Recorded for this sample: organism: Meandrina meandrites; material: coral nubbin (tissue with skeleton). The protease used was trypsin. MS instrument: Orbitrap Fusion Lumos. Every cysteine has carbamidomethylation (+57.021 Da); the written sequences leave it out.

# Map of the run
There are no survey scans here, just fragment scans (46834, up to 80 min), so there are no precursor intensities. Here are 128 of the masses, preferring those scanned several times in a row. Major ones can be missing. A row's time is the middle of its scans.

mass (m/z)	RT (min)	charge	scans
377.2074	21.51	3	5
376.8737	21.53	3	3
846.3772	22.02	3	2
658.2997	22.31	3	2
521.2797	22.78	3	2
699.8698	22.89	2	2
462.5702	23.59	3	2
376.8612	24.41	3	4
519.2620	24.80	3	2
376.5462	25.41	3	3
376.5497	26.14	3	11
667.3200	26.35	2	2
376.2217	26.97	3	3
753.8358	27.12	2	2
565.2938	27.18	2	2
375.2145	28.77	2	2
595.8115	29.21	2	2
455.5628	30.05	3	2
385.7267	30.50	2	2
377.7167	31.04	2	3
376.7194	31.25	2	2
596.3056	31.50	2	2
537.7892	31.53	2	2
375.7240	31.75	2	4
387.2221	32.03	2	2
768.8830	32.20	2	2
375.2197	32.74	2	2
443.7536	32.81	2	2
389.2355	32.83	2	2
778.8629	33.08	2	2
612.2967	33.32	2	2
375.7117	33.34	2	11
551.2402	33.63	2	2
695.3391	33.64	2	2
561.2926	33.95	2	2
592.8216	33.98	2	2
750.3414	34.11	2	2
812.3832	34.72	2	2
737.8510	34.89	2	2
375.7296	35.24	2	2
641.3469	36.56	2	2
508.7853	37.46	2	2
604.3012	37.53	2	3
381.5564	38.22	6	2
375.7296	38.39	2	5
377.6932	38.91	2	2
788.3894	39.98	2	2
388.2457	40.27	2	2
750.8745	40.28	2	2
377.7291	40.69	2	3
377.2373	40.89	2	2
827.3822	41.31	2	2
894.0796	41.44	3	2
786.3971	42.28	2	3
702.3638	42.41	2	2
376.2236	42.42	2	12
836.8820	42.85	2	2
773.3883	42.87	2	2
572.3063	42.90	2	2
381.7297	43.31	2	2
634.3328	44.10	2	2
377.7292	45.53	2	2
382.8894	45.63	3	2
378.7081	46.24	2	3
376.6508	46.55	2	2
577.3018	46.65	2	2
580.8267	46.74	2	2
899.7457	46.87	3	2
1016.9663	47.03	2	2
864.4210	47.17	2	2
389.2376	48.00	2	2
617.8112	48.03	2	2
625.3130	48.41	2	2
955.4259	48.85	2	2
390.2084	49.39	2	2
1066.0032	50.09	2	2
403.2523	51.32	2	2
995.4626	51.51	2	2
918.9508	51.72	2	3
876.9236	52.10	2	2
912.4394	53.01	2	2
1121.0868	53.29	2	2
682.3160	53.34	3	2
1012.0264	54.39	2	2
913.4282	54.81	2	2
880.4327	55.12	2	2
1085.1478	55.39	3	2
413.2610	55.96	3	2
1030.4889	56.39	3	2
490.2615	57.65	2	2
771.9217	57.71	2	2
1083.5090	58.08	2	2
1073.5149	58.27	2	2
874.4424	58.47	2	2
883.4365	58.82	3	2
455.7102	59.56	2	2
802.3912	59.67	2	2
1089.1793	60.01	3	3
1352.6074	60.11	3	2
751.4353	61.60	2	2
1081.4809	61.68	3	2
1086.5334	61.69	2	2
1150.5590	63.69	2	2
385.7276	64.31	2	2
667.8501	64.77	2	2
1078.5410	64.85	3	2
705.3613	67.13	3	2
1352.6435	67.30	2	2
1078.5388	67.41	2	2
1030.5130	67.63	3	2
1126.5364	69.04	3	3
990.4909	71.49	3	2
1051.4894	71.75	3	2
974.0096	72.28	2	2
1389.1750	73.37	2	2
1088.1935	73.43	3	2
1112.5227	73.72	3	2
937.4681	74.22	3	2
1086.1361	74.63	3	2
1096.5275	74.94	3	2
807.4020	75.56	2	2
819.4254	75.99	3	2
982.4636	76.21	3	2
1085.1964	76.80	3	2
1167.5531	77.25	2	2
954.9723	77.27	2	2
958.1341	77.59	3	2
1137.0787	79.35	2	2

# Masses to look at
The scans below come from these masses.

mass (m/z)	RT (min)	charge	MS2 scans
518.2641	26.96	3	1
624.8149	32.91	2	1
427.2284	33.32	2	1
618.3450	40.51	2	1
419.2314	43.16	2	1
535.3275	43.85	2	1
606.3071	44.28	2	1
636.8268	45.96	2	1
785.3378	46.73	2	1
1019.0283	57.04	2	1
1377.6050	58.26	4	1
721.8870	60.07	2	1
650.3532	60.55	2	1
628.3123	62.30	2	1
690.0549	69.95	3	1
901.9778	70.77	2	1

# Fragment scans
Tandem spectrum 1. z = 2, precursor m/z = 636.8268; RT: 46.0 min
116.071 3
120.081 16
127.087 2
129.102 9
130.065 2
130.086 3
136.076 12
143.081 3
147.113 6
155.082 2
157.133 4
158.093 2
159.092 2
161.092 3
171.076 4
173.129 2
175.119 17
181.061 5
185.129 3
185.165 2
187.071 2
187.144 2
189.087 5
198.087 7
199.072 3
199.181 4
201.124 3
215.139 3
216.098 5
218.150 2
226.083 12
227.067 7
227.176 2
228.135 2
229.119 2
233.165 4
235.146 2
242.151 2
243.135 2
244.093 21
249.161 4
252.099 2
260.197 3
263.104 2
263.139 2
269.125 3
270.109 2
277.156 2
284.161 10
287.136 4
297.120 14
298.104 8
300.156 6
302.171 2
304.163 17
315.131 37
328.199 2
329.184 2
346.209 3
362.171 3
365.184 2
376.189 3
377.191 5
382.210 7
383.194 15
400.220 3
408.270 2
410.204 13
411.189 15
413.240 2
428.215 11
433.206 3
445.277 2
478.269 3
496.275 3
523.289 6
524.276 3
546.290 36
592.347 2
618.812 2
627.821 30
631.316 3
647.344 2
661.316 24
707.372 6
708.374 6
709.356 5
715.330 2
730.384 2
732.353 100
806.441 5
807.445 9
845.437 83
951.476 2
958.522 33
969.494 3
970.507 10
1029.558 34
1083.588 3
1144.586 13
Suggested sequence: QDALIADLEER - confident
Annotation: [(732.353, "y6"), (845.437, "y7"), (315.131, "b3"), (546.290, "y4"), (1029.558, "y9"), (958.522, "y8"), (627.821, "p-H2O++"), (661.316, "y5"), (244.093, "b2"), (304.163, "y2"), (175.119, "y1"), (411.189, "b4-NH3"), (297.120, "b3-H2O"), (1144.586, "y10"), (410.204, "b4-H2O"), (226.083, "b2-H2O"), (428.215, "b4"), (298.104, "b3-NH3"), (227.067, "b2-NH3"), (300.156, "internal DAL"), (523.289, "b5-H2O"), (709.356, "b7-H2O"), (216.098, "a2"), (287.136, "a3"), (157.133, "internal AL-CO"), (199.181, "internal LI-CO"), (433.206, "y3"), (185.129, "internal AL"), (201.124, "internal DL-CO"), (400.220, "a4"), (969.494, "b9"), (215.139, "internal LE-CO"), (524.276, "b5-NH3"), (715.330, "y6-NH3"), (229.119, "internal DL"), (243.135, "internal LE"), (158.093, "y1-NH3"), (187.071, "internal DA"), (951.476, "b9-H2O"), (413.240, "internal DALI"), (227.176, "internal LI")]

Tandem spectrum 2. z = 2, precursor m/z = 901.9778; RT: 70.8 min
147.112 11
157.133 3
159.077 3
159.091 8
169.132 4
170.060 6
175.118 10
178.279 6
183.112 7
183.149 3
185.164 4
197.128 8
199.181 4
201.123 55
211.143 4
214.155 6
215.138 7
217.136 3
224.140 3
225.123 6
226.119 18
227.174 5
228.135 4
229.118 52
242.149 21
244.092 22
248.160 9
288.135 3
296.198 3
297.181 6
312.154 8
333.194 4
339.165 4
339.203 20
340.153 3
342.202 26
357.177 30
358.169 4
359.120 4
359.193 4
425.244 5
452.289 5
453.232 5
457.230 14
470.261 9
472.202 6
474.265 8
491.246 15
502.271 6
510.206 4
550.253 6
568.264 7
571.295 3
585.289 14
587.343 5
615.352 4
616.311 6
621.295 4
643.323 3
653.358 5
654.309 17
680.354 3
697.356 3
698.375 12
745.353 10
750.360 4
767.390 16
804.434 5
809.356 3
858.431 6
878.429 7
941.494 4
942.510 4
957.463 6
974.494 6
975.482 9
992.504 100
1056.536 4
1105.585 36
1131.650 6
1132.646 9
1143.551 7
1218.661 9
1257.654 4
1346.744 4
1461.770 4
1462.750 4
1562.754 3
Suggested sequence: no reliable match

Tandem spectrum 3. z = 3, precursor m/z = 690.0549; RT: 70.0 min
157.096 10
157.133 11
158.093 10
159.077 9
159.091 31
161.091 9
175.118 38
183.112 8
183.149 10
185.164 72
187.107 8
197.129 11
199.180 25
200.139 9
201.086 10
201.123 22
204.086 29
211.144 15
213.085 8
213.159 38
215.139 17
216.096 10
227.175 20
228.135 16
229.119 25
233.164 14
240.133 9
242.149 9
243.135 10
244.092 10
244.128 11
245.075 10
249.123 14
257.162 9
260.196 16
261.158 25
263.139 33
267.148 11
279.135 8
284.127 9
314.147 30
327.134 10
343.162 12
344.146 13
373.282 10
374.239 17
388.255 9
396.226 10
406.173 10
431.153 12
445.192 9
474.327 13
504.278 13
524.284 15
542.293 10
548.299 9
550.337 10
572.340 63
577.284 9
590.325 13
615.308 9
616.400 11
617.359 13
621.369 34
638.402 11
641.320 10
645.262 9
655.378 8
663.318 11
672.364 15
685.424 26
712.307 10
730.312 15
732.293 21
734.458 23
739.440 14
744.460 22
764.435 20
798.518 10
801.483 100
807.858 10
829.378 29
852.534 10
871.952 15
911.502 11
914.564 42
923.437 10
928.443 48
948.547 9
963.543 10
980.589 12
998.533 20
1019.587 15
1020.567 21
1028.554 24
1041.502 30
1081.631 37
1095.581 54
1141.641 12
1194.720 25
Suggested sequence: NAQMAESPVLLLGGAAATLLK - confident
Annotation: [(801.483, "y9"), (914.564, "y10"), (314.147, "b3"), (1041.502, "b10"), (744.460, "y8"), (732.293, "b7"), (260.196, "y2"), (474.327, "y4"), (616.400, "y6"), (373.282, "y3"), (158.093, "a2"), (645.262, "b6"), (445.192, "b4")]

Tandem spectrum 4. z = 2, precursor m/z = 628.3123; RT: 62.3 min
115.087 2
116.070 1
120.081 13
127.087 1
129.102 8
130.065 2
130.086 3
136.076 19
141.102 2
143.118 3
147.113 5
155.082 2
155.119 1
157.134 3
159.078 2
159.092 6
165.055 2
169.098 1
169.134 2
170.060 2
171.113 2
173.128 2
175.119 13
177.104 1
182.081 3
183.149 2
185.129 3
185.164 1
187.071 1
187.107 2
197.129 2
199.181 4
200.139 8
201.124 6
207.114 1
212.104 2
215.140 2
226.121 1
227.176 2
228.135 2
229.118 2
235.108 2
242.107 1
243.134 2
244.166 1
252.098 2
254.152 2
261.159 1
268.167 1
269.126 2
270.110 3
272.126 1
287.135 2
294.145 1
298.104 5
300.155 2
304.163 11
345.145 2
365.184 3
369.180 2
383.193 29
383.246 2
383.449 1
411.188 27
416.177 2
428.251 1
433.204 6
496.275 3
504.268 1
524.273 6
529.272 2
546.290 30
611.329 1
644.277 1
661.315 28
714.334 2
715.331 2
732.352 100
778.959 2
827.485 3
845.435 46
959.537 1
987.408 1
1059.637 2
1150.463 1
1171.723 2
Compared with scan 1, the neutral mass is about 17.03 Da lighter. The peaks in common include that scan's y1, y2, y3, y4, y5, y6 and y7. Moved by the same mass: that scan's b3 to 298.104, b4 to 411.188.
Suggested sequence: (pyro)-QDALIADLEER - confident
Annotation: [(732.352, "y6"), (845.435, "y7"), (546.290, "y4"), (383.193, "a4"), (661.315, "y5"), (411.188, "b4"), (175.119, "y1"), (304.163, "y2"), (433.204, "y3"), (524.273, "b5"), (201.124, "internal DL-CO"), (298.104, "b3"), (199.181, "internal LI-CO"), (496.275, "a5"), (185.129, "internal AL"), (270.110, "a3"), (157.134, "internal AL-CO"), (287.135, "y2-NH3"), (300.155, "internal DAL"), (215.140, "internal LE-CO"), (229.118, "internal DL"), (416.177, "y3-NH3"), (715.331, "y6-NH3"), (243.134, "internal LE"), (159.078, "internal DA-CO"), (227.176, "internal LI"), (187.071, "internal DA")]

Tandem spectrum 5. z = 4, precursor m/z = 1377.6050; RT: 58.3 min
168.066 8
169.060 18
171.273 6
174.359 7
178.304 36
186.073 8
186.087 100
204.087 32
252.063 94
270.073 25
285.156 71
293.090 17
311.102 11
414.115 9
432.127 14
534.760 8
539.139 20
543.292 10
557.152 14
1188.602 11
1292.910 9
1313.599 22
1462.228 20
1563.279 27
Suggested sequence: unidentified

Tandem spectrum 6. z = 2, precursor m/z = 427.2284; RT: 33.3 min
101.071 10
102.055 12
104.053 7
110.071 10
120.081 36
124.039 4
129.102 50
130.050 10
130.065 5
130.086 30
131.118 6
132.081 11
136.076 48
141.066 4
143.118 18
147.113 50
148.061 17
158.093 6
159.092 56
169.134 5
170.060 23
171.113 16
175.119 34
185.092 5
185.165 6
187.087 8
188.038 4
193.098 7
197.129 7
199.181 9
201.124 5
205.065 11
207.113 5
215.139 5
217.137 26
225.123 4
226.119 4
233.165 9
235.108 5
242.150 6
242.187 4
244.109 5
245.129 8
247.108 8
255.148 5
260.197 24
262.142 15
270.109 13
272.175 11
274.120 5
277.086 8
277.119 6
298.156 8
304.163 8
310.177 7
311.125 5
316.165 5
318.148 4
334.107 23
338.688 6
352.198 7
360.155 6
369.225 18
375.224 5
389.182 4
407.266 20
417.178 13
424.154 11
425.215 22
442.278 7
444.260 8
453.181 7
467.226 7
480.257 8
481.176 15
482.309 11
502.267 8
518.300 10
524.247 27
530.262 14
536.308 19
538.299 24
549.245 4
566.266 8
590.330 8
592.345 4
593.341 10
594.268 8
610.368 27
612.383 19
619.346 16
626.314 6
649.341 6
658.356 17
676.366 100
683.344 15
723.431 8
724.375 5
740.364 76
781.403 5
Suggested sequence: LGM(ox)EFLK - confident
Annotation: [(676.366, "y6-CH4SO"), (740.364, "y6"), (129.102, "y1-H2O"), (147.113, "y1"), (120.081, "imm. F"), (130.086, "y1-NH3"), (260.197, "y2"), (334.107, "internal GM(ox)E"), (407.266, "y3"), (536.308, "y4"), (143.118, "a2"), (171.113, "b2"), (619.346, "y5-CH4SO"), (481.176, "internal GM(ox)EF"), (683.344, "y5"), (530.262, "b5-CH4SO"), (102.055, "imm. E"), (424.154, "internal M(ox)EF"), (518.300, "y4-H2O"), (104.053, "imm. M"), (242.187, "y2-H2O"), (318.148, "b3")]
Probably mixed in: KPFAVDVGYER, 3+, precursor 427.56. Ions: y1 175.119, y2 304.163, b4 444.260, y3 467.226, y4 524.247, b6 658.356

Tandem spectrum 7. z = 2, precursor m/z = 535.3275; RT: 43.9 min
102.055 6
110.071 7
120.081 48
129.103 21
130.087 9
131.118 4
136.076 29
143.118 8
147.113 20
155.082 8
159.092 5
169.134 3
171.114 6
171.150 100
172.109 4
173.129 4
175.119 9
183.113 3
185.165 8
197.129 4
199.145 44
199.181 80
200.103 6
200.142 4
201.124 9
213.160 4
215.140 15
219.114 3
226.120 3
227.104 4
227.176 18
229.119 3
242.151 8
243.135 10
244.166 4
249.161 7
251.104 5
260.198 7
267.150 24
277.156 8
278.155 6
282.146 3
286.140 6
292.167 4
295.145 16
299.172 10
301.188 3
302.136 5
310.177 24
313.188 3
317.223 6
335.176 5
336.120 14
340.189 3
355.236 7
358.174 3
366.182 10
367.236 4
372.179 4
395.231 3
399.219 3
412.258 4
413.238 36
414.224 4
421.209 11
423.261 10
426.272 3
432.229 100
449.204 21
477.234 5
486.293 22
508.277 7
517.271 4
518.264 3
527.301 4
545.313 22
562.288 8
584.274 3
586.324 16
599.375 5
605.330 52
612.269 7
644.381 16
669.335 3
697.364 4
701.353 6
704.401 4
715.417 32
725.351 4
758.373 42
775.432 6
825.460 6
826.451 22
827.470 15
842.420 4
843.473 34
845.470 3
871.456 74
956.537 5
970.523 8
Suggested sequence: LIQAVLPGMK - confident
Annotation: [(432.229, "y4"), (199.181, "a2"), (843.473, "y8"), (715.417, "y7"), (545.313, "y5"), (826.451, "y8-NH3"), (129.103, "y1-H2O"), (147.113, "y1"), (227.176, "b2"), (644.381, "y6"), (299.172, "internal QAV"), (130.087, "y1-NH3"), (355.236, "b3"), (278.155, "y2"), (335.176, "y3"), (367.236, "internal VLPG"), (412.258, "internal IQAV"), (426.272, "b4"), (313.188, "internal IQA")]

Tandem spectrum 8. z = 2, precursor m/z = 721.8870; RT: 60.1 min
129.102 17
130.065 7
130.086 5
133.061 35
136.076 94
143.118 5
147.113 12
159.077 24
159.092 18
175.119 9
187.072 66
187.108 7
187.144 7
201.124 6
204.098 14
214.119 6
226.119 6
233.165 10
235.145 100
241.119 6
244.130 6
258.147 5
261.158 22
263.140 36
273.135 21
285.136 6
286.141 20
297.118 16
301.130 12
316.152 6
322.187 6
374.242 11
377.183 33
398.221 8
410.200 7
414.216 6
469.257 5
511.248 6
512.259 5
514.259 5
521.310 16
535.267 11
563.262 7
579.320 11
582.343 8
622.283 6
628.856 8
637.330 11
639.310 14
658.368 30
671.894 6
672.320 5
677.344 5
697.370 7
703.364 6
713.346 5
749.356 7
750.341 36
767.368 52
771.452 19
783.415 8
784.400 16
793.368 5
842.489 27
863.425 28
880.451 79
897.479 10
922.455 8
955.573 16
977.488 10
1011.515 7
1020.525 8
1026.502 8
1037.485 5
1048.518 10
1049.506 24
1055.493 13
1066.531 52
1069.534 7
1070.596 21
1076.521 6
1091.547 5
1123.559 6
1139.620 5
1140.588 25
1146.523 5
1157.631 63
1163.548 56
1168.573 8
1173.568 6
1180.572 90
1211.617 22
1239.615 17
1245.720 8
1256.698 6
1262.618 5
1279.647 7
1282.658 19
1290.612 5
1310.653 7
Suggested sequence: DAVSDLALHFLNK - confident
Annotation: [(187.072, "b2"), (1157.631, "y10"), (658.368, "y5"), (842.489, "y7"), (159.077, "a2"), (261.158, "y2"), (1070.596, "y9"), (286.141, "b3"), (771.452, "y6"), (129.102, "y1-H2O"), (955.573, "y8"), (521.310, "y4"), (147.113, "y1"), (579.320, "y10++"), (535.267, "b10++"), (374.242, "y3"), (398.221, "internal LHF"), (628.856, "y11++"), (1069.534, "b10"), (1256.698, "y11"), (316.152, "internal SDL"), (244.130, "y2-NH3"), (322.187, "internal ALH"), (130.086, "y1-NH3"), (512.259, "internal HFLN"), (258.147, "a3"), (1139.620, "y10-H2O"), (469.257, "internal ALHF"), (672.320, "b7")]

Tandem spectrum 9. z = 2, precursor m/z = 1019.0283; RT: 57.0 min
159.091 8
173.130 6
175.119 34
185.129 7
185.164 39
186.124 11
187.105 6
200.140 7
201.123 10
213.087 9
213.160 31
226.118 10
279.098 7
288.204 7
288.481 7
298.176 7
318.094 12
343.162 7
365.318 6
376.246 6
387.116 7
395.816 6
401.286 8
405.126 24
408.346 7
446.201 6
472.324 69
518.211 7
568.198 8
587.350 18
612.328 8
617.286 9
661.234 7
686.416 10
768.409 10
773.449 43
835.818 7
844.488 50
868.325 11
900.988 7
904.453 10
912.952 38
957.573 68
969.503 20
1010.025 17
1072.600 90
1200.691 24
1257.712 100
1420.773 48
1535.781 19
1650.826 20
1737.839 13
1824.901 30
Suggested sequence: VLSSDDYGKDLASVN(deam)ALLR - confident
Annotation: [(1257.712, "y12"), (1072.600, "y10"), (472.324, "y4"), (957.573, "y9"), (844.488, "y8"), (1420.773, "y13"), (773.449, "y7"), (185.164, "a2"), (912.952, "y17++"), (175.119, "y1"), (213.160, "b2"), (1824.901, "y17"), (405.126, "internal SSDD"), (1200.691, "y11"), (969.503, "y18++"), (1650.826, "y15"), (587.350, "y5"), (1010.025, "p-H2O++"), (1737.839, "y16"), (318.094, "internal SDD"), (186.124, "internal GK"), (201.123, "internal LS"), (686.416, "y6"), (768.409, "y14++"), (617.286, "b6"), (401.286, "y3"), (279.098, "internal DY"), (288.204, "y2"), (185.129, "internal LA"), (173.130, "internal LS-CO")]

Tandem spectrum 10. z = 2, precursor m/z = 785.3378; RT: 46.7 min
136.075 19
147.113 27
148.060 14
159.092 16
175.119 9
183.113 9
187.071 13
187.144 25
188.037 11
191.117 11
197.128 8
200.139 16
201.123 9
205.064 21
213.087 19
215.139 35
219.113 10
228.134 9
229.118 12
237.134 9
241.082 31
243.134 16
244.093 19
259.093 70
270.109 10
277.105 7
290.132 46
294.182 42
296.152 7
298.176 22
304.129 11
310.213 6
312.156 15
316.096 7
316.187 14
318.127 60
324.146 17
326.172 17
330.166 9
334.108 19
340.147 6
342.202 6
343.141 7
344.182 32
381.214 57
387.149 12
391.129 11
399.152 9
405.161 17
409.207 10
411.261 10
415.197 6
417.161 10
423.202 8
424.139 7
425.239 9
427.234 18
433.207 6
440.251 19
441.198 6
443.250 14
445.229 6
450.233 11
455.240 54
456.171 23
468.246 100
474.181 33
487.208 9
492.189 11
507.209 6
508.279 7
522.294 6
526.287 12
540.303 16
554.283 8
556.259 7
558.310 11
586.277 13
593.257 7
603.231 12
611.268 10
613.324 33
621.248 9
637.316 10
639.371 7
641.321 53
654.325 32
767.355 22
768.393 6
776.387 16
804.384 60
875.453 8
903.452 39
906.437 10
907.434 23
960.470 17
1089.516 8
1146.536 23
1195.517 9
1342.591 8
Suggested sequence: AFVHWYVGEGM(ox)EE - confident
Annotation: [(259.093, "y2-H2O"), (804.384, "b6"), (455.240, "b4"), (641.321, "b5"), (903.452, "b7"), (613.324, "a5"), (1146.536, "b10"), (136.075, "imm. Y"), (334.108, "internal EGM(ox)"), (244.093, "internal GEG"), (960.470, "b8"), (159.092, "imm. W"), (776.387, "a6"), (148.060, "y1"), (586.277, "internal VHWY"), (391.129, "internal GEGM(ox)"), (191.117, "a2"), (417.161, "y4-CH4SO"), (219.113, "b2"), (487.208, "internal HWY"), (1089.516, "b9"), (875.453, "a7"), (424.139, "y3"), (316.096, "internal EGM(ox)-H2O"), (277.105, "y2")]

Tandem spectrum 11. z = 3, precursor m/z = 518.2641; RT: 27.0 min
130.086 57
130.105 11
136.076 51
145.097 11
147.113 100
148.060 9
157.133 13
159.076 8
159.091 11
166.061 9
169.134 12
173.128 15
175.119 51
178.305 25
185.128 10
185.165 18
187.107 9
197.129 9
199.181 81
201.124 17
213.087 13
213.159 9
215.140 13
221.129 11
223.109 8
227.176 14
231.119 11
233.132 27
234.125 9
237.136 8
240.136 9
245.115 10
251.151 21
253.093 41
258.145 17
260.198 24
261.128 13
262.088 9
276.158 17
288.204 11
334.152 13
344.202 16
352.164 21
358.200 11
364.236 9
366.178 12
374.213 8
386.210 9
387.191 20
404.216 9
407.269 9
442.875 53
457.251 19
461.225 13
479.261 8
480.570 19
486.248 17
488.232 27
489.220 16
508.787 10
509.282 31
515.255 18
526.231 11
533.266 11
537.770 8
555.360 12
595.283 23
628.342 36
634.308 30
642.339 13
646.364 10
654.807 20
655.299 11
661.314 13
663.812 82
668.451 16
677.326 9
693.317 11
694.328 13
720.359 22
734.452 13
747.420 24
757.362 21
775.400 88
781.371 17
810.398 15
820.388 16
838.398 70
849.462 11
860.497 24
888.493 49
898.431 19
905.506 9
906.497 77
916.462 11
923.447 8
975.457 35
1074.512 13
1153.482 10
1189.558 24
Suggested sequence: ILHDVHGFTEQEK - confident
Annotation: [(147.113, "y1"), (663.812, "y11++"), (199.181, "a2"), (838.398, "y7"), (130.086, "y1-NH3"), (442.875, "y11+++"), (975.457, "y8"), (634.308, "y5"), (488.232, "y8++"), (1189.558, "y10"), (595.283, "y10++"), (720.359, "y12++"), (352.164, "internal HDV"), (654.807, "y11-H2O++"), (387.191, "y3-NH3"), (480.570, "y12+++"), (515.255, "y4-H2O"), (276.158, "y2"), (258.145, "y2-H2O"), (781.371, "y6"), (820.388, "y7-H2O"), (489.220, "internal HDVH"), (227.176, "b2"), (1074.512, "y9"), (366.178, "internal LHD"), (358.200, "b6++"), (533.266, "y4"), (655.299, "y11-NH3++"), (386.210, "y3-H2O"), (364.236, "b3"), (404.216, "y3"), (240.136, "b4++"), (537.770, "y9++"), (479.261, "b4")]

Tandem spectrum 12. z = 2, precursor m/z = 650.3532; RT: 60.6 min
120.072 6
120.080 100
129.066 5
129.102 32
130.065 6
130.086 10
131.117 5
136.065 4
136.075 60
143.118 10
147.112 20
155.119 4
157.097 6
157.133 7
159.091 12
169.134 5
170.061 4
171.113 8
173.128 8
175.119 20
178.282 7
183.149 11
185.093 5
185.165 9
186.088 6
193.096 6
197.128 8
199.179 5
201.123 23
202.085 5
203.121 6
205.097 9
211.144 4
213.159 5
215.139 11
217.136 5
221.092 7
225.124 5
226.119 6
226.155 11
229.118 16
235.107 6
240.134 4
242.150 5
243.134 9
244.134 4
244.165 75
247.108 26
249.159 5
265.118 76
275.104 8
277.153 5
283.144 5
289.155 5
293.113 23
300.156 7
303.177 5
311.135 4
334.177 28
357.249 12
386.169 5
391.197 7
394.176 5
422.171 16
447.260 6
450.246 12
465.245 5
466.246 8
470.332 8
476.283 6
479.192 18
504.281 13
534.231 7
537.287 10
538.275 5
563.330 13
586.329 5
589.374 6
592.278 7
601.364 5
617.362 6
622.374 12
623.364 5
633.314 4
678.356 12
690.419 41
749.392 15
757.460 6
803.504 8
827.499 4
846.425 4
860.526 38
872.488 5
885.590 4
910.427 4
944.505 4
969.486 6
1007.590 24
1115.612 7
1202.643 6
Suggested sequence: EYFGIGYLLPK - confident
Annotation: [(120.080, "imm. F"), (265.118, "a2"), (244.165, "y2"), (136.075, "imm. Y"), (690.419, "y6"), (860.526, "y8"), (129.102, "y1-H2O"), (334.177, "internal IGY"), (1007.590, "y9"), (293.113, "b2"), (147.112, "y1"), (479.192, "b4-H2O"), (422.171, "b3-H2O"), (357.249, "y3"), (226.155, "y2-H2O"), (183.149, "internal LP-CO"), (130.086, "y1-NH3"), (143.118, "internal GI-CO"), (205.097, "internal FG"), (275.104, "b2-H2O"), (470.332, "y4"), (803.504, "y7"), (171.113, "internal GI"), (221.092, "internal GY"), (391.197, "internal GIGY"), (592.278, "b5-H2O"), (447.260, "internal IGYL"), (193.096, "internal GY-CO"), (277.153, "internal YL"), (249.159, "internal YL-CO"), (211.144, "internal LP")]

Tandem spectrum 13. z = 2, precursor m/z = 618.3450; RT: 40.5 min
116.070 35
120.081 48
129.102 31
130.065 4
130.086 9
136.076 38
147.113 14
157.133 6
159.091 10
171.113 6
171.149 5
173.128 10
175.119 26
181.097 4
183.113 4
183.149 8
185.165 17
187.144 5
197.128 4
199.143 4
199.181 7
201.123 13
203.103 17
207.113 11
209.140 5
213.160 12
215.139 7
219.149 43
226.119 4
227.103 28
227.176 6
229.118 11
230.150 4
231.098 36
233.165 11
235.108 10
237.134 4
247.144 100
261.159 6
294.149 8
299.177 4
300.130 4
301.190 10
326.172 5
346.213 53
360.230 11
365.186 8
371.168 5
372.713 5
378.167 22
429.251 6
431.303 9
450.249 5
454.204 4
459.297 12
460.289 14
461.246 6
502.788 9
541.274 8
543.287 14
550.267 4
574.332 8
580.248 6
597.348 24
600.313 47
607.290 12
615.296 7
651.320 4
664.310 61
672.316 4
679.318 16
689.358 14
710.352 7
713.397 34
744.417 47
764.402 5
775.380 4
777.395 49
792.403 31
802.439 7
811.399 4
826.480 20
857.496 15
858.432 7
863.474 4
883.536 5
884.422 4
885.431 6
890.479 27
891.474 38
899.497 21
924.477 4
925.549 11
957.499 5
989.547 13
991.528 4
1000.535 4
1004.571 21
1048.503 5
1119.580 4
Suggested sequence: VFVIIGGGGAAM(ox)K - confident
Annotation: [(247.144, "b2"), (664.310, "y8"), (346.213, "b3"), (777.395, "y9"), (120.081, "imm. F"), (600.313, "y8-CH4SO"), (219.149, "a2"), (713.397, "y9-CH4SO"), (129.102, "y1-H2O"), (890.479, "y10"), (826.480, "y10-CH4SO"), (147.113, "y1"), (543.287, "y7-CH4SO"), (989.547, "y11"), (459.297, "b4"), (607.290, "y7"), (925.549, "y11-CH4SO"), (360.230, "internal FVI"), (301.190, "y3-CH4SO"), (431.303, "a4"), (130.086, "y1-NH3"), (294.149, "y2"), (365.186, "y3"), (550.267, "y6"), (1119.580, "y12-NH3"), (230.150, "y2-CH4SO")]

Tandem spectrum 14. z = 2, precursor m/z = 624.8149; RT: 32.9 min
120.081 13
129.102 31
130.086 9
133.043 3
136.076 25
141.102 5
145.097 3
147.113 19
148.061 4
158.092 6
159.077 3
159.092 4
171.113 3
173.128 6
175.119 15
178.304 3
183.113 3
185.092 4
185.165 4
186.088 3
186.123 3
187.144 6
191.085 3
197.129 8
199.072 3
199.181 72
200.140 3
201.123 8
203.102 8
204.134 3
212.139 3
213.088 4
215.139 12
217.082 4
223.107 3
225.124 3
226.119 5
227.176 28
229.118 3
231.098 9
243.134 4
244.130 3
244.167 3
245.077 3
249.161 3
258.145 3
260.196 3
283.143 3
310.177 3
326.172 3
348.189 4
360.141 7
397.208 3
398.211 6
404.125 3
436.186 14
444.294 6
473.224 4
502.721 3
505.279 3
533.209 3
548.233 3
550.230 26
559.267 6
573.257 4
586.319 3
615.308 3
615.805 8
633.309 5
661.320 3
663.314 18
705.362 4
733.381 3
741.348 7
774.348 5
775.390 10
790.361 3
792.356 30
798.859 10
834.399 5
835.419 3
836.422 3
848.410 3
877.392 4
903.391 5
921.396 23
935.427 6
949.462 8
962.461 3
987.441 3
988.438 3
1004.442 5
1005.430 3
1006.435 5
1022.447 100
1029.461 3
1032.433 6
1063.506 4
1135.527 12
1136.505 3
Suggested sequence: unknown

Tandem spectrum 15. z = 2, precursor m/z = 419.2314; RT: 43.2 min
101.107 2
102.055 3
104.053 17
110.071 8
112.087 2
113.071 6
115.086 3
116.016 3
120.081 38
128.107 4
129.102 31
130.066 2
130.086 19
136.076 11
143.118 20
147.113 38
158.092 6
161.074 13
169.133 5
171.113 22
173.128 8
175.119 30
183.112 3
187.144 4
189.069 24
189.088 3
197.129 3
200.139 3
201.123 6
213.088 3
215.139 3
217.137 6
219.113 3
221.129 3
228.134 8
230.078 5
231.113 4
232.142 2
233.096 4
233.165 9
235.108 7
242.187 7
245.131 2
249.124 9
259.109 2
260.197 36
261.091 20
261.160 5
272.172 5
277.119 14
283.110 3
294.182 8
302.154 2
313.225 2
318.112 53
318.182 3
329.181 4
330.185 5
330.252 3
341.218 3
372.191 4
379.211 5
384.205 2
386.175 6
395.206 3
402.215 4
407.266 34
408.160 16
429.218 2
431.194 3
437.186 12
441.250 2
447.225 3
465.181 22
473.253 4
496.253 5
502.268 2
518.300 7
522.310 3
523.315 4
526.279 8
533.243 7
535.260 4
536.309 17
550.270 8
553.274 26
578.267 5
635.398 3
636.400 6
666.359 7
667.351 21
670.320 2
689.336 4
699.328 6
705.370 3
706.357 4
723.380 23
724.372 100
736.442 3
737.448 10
Relative to scan 6, this peptide measures about 15.99 Da lighter. Shared peaks include that scan's b2, y1, y2, y3 and y4. Moved by the same mass: scan 6's b3 to 302.154, y5 to 667.351, y6 to 724.372.
Suggested sequence: LGMEFLK - confident
Annotation: [(724.372, "y6"), (318.112, "internal GME"), (147.113, "y1"), (120.081, "imm. F"), (260.197, "y2"), (407.266, "y3"), (129.102, "y1-H2O"), (465.181, "internal GMEF"), (171.113, "b2"), (667.351, "y5"), (143.118, "a2"), (130.086, "y1-NH3"), (536.309, "y4"), (104.053, "imm. M"), (408.160, "internal MEF"), (550.270, "a5"), (518.300, "y4-H2O"), (242.187, "y2-H2O"), (578.267, "b5"), (706.357, "y6-H2O"), (102.055, "imm. E"), (431.194, "b4"), (302.154, "b3"), (101.107, "imm. K")]

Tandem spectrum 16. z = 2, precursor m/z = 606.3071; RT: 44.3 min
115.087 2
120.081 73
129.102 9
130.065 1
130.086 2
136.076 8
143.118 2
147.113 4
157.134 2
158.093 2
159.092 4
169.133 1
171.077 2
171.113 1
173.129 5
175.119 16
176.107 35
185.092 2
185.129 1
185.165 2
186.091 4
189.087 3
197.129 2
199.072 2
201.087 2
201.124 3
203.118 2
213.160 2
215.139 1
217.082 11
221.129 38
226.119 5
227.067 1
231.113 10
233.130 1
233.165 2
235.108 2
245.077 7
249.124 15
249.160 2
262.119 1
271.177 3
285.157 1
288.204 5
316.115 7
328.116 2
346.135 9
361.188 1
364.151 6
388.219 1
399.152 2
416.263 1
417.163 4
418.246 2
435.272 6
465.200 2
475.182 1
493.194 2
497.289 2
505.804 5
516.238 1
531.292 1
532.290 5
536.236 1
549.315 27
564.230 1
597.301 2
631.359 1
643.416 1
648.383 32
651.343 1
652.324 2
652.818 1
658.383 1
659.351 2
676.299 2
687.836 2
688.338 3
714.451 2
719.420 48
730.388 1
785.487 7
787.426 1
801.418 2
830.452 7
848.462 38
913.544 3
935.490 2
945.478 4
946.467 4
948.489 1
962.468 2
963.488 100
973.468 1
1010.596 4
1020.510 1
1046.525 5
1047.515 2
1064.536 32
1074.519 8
Suggested sequence: FTDEAVNFIR - confident
Annotation: [(963.488, "y8"), (120.081, "imm. F"), (719.420, "y6"), (221.129, "a2"), (848.462, "y7"), (648.383, "y5"), (1064.536, "y9"), (549.315, "y4"), (175.119, "y1"), (249.124, "b2"), (217.082, "internal TD"), (231.113, "b2-H2O"), (830.452, "y7-H2O"), (245.077, "internal DE"), (316.115, "internal DEA"), (435.272, "y3"), (364.151, "b3"), (1046.525, "y9-H2O"), (288.204, "y2"), (532.290, "y4-NH3"), (945.478, "y8-H2O"), (946.467, "y8-NH3"), (417.163, "internal TDEA"), (271.177, "y2-NH3"), (189.087, "internal TD-CO"), (199.072, "internal TD-H2O"), (493.194, "b4"), (143.118, "internal AV-CO"), (465.200, "a4"), (418.246, "y3-NH3"), (201.087, "internal EA"), (1047.515, "y9-NH3"), (597.301, "p-H2O++"), (158.093, "y1-NH3"), (285.157, "internal AVN"), (564.230, "b5"), (536.236, "a5"), (361.188, "internal VNF"), (475.182, "b4-H2O"), (171.113, "internal AV"), (227.067, "internal DE-H2O"), (262.119, "internal NF"), (631.359, "y5-NH3")]

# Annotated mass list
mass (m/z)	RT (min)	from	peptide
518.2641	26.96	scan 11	ILHDVHGFTEQEK
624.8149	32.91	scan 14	not assigned
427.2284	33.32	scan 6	LGM(ox)EFLK
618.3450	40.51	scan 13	VFVIIGGGGAAM(ox)K
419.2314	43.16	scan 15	LGMEFLK
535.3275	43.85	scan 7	LIQAVLPGMK
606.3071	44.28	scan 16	FTDEAVNFIR
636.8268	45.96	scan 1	QDALIADLEER
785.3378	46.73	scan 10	AFVHWYVGEGM(ox)EE
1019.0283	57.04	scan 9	VLSSDDYGKDLASVN(deam)ALLR
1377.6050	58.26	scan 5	not assigned
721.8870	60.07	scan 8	DAVSDLALHFLNK
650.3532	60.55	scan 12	EYFGIGYLLPK
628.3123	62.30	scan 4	(pyro)-QDALIADLEER
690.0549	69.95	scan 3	NAQMAESPVLLLGGAAATLLK
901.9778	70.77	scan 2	not assigned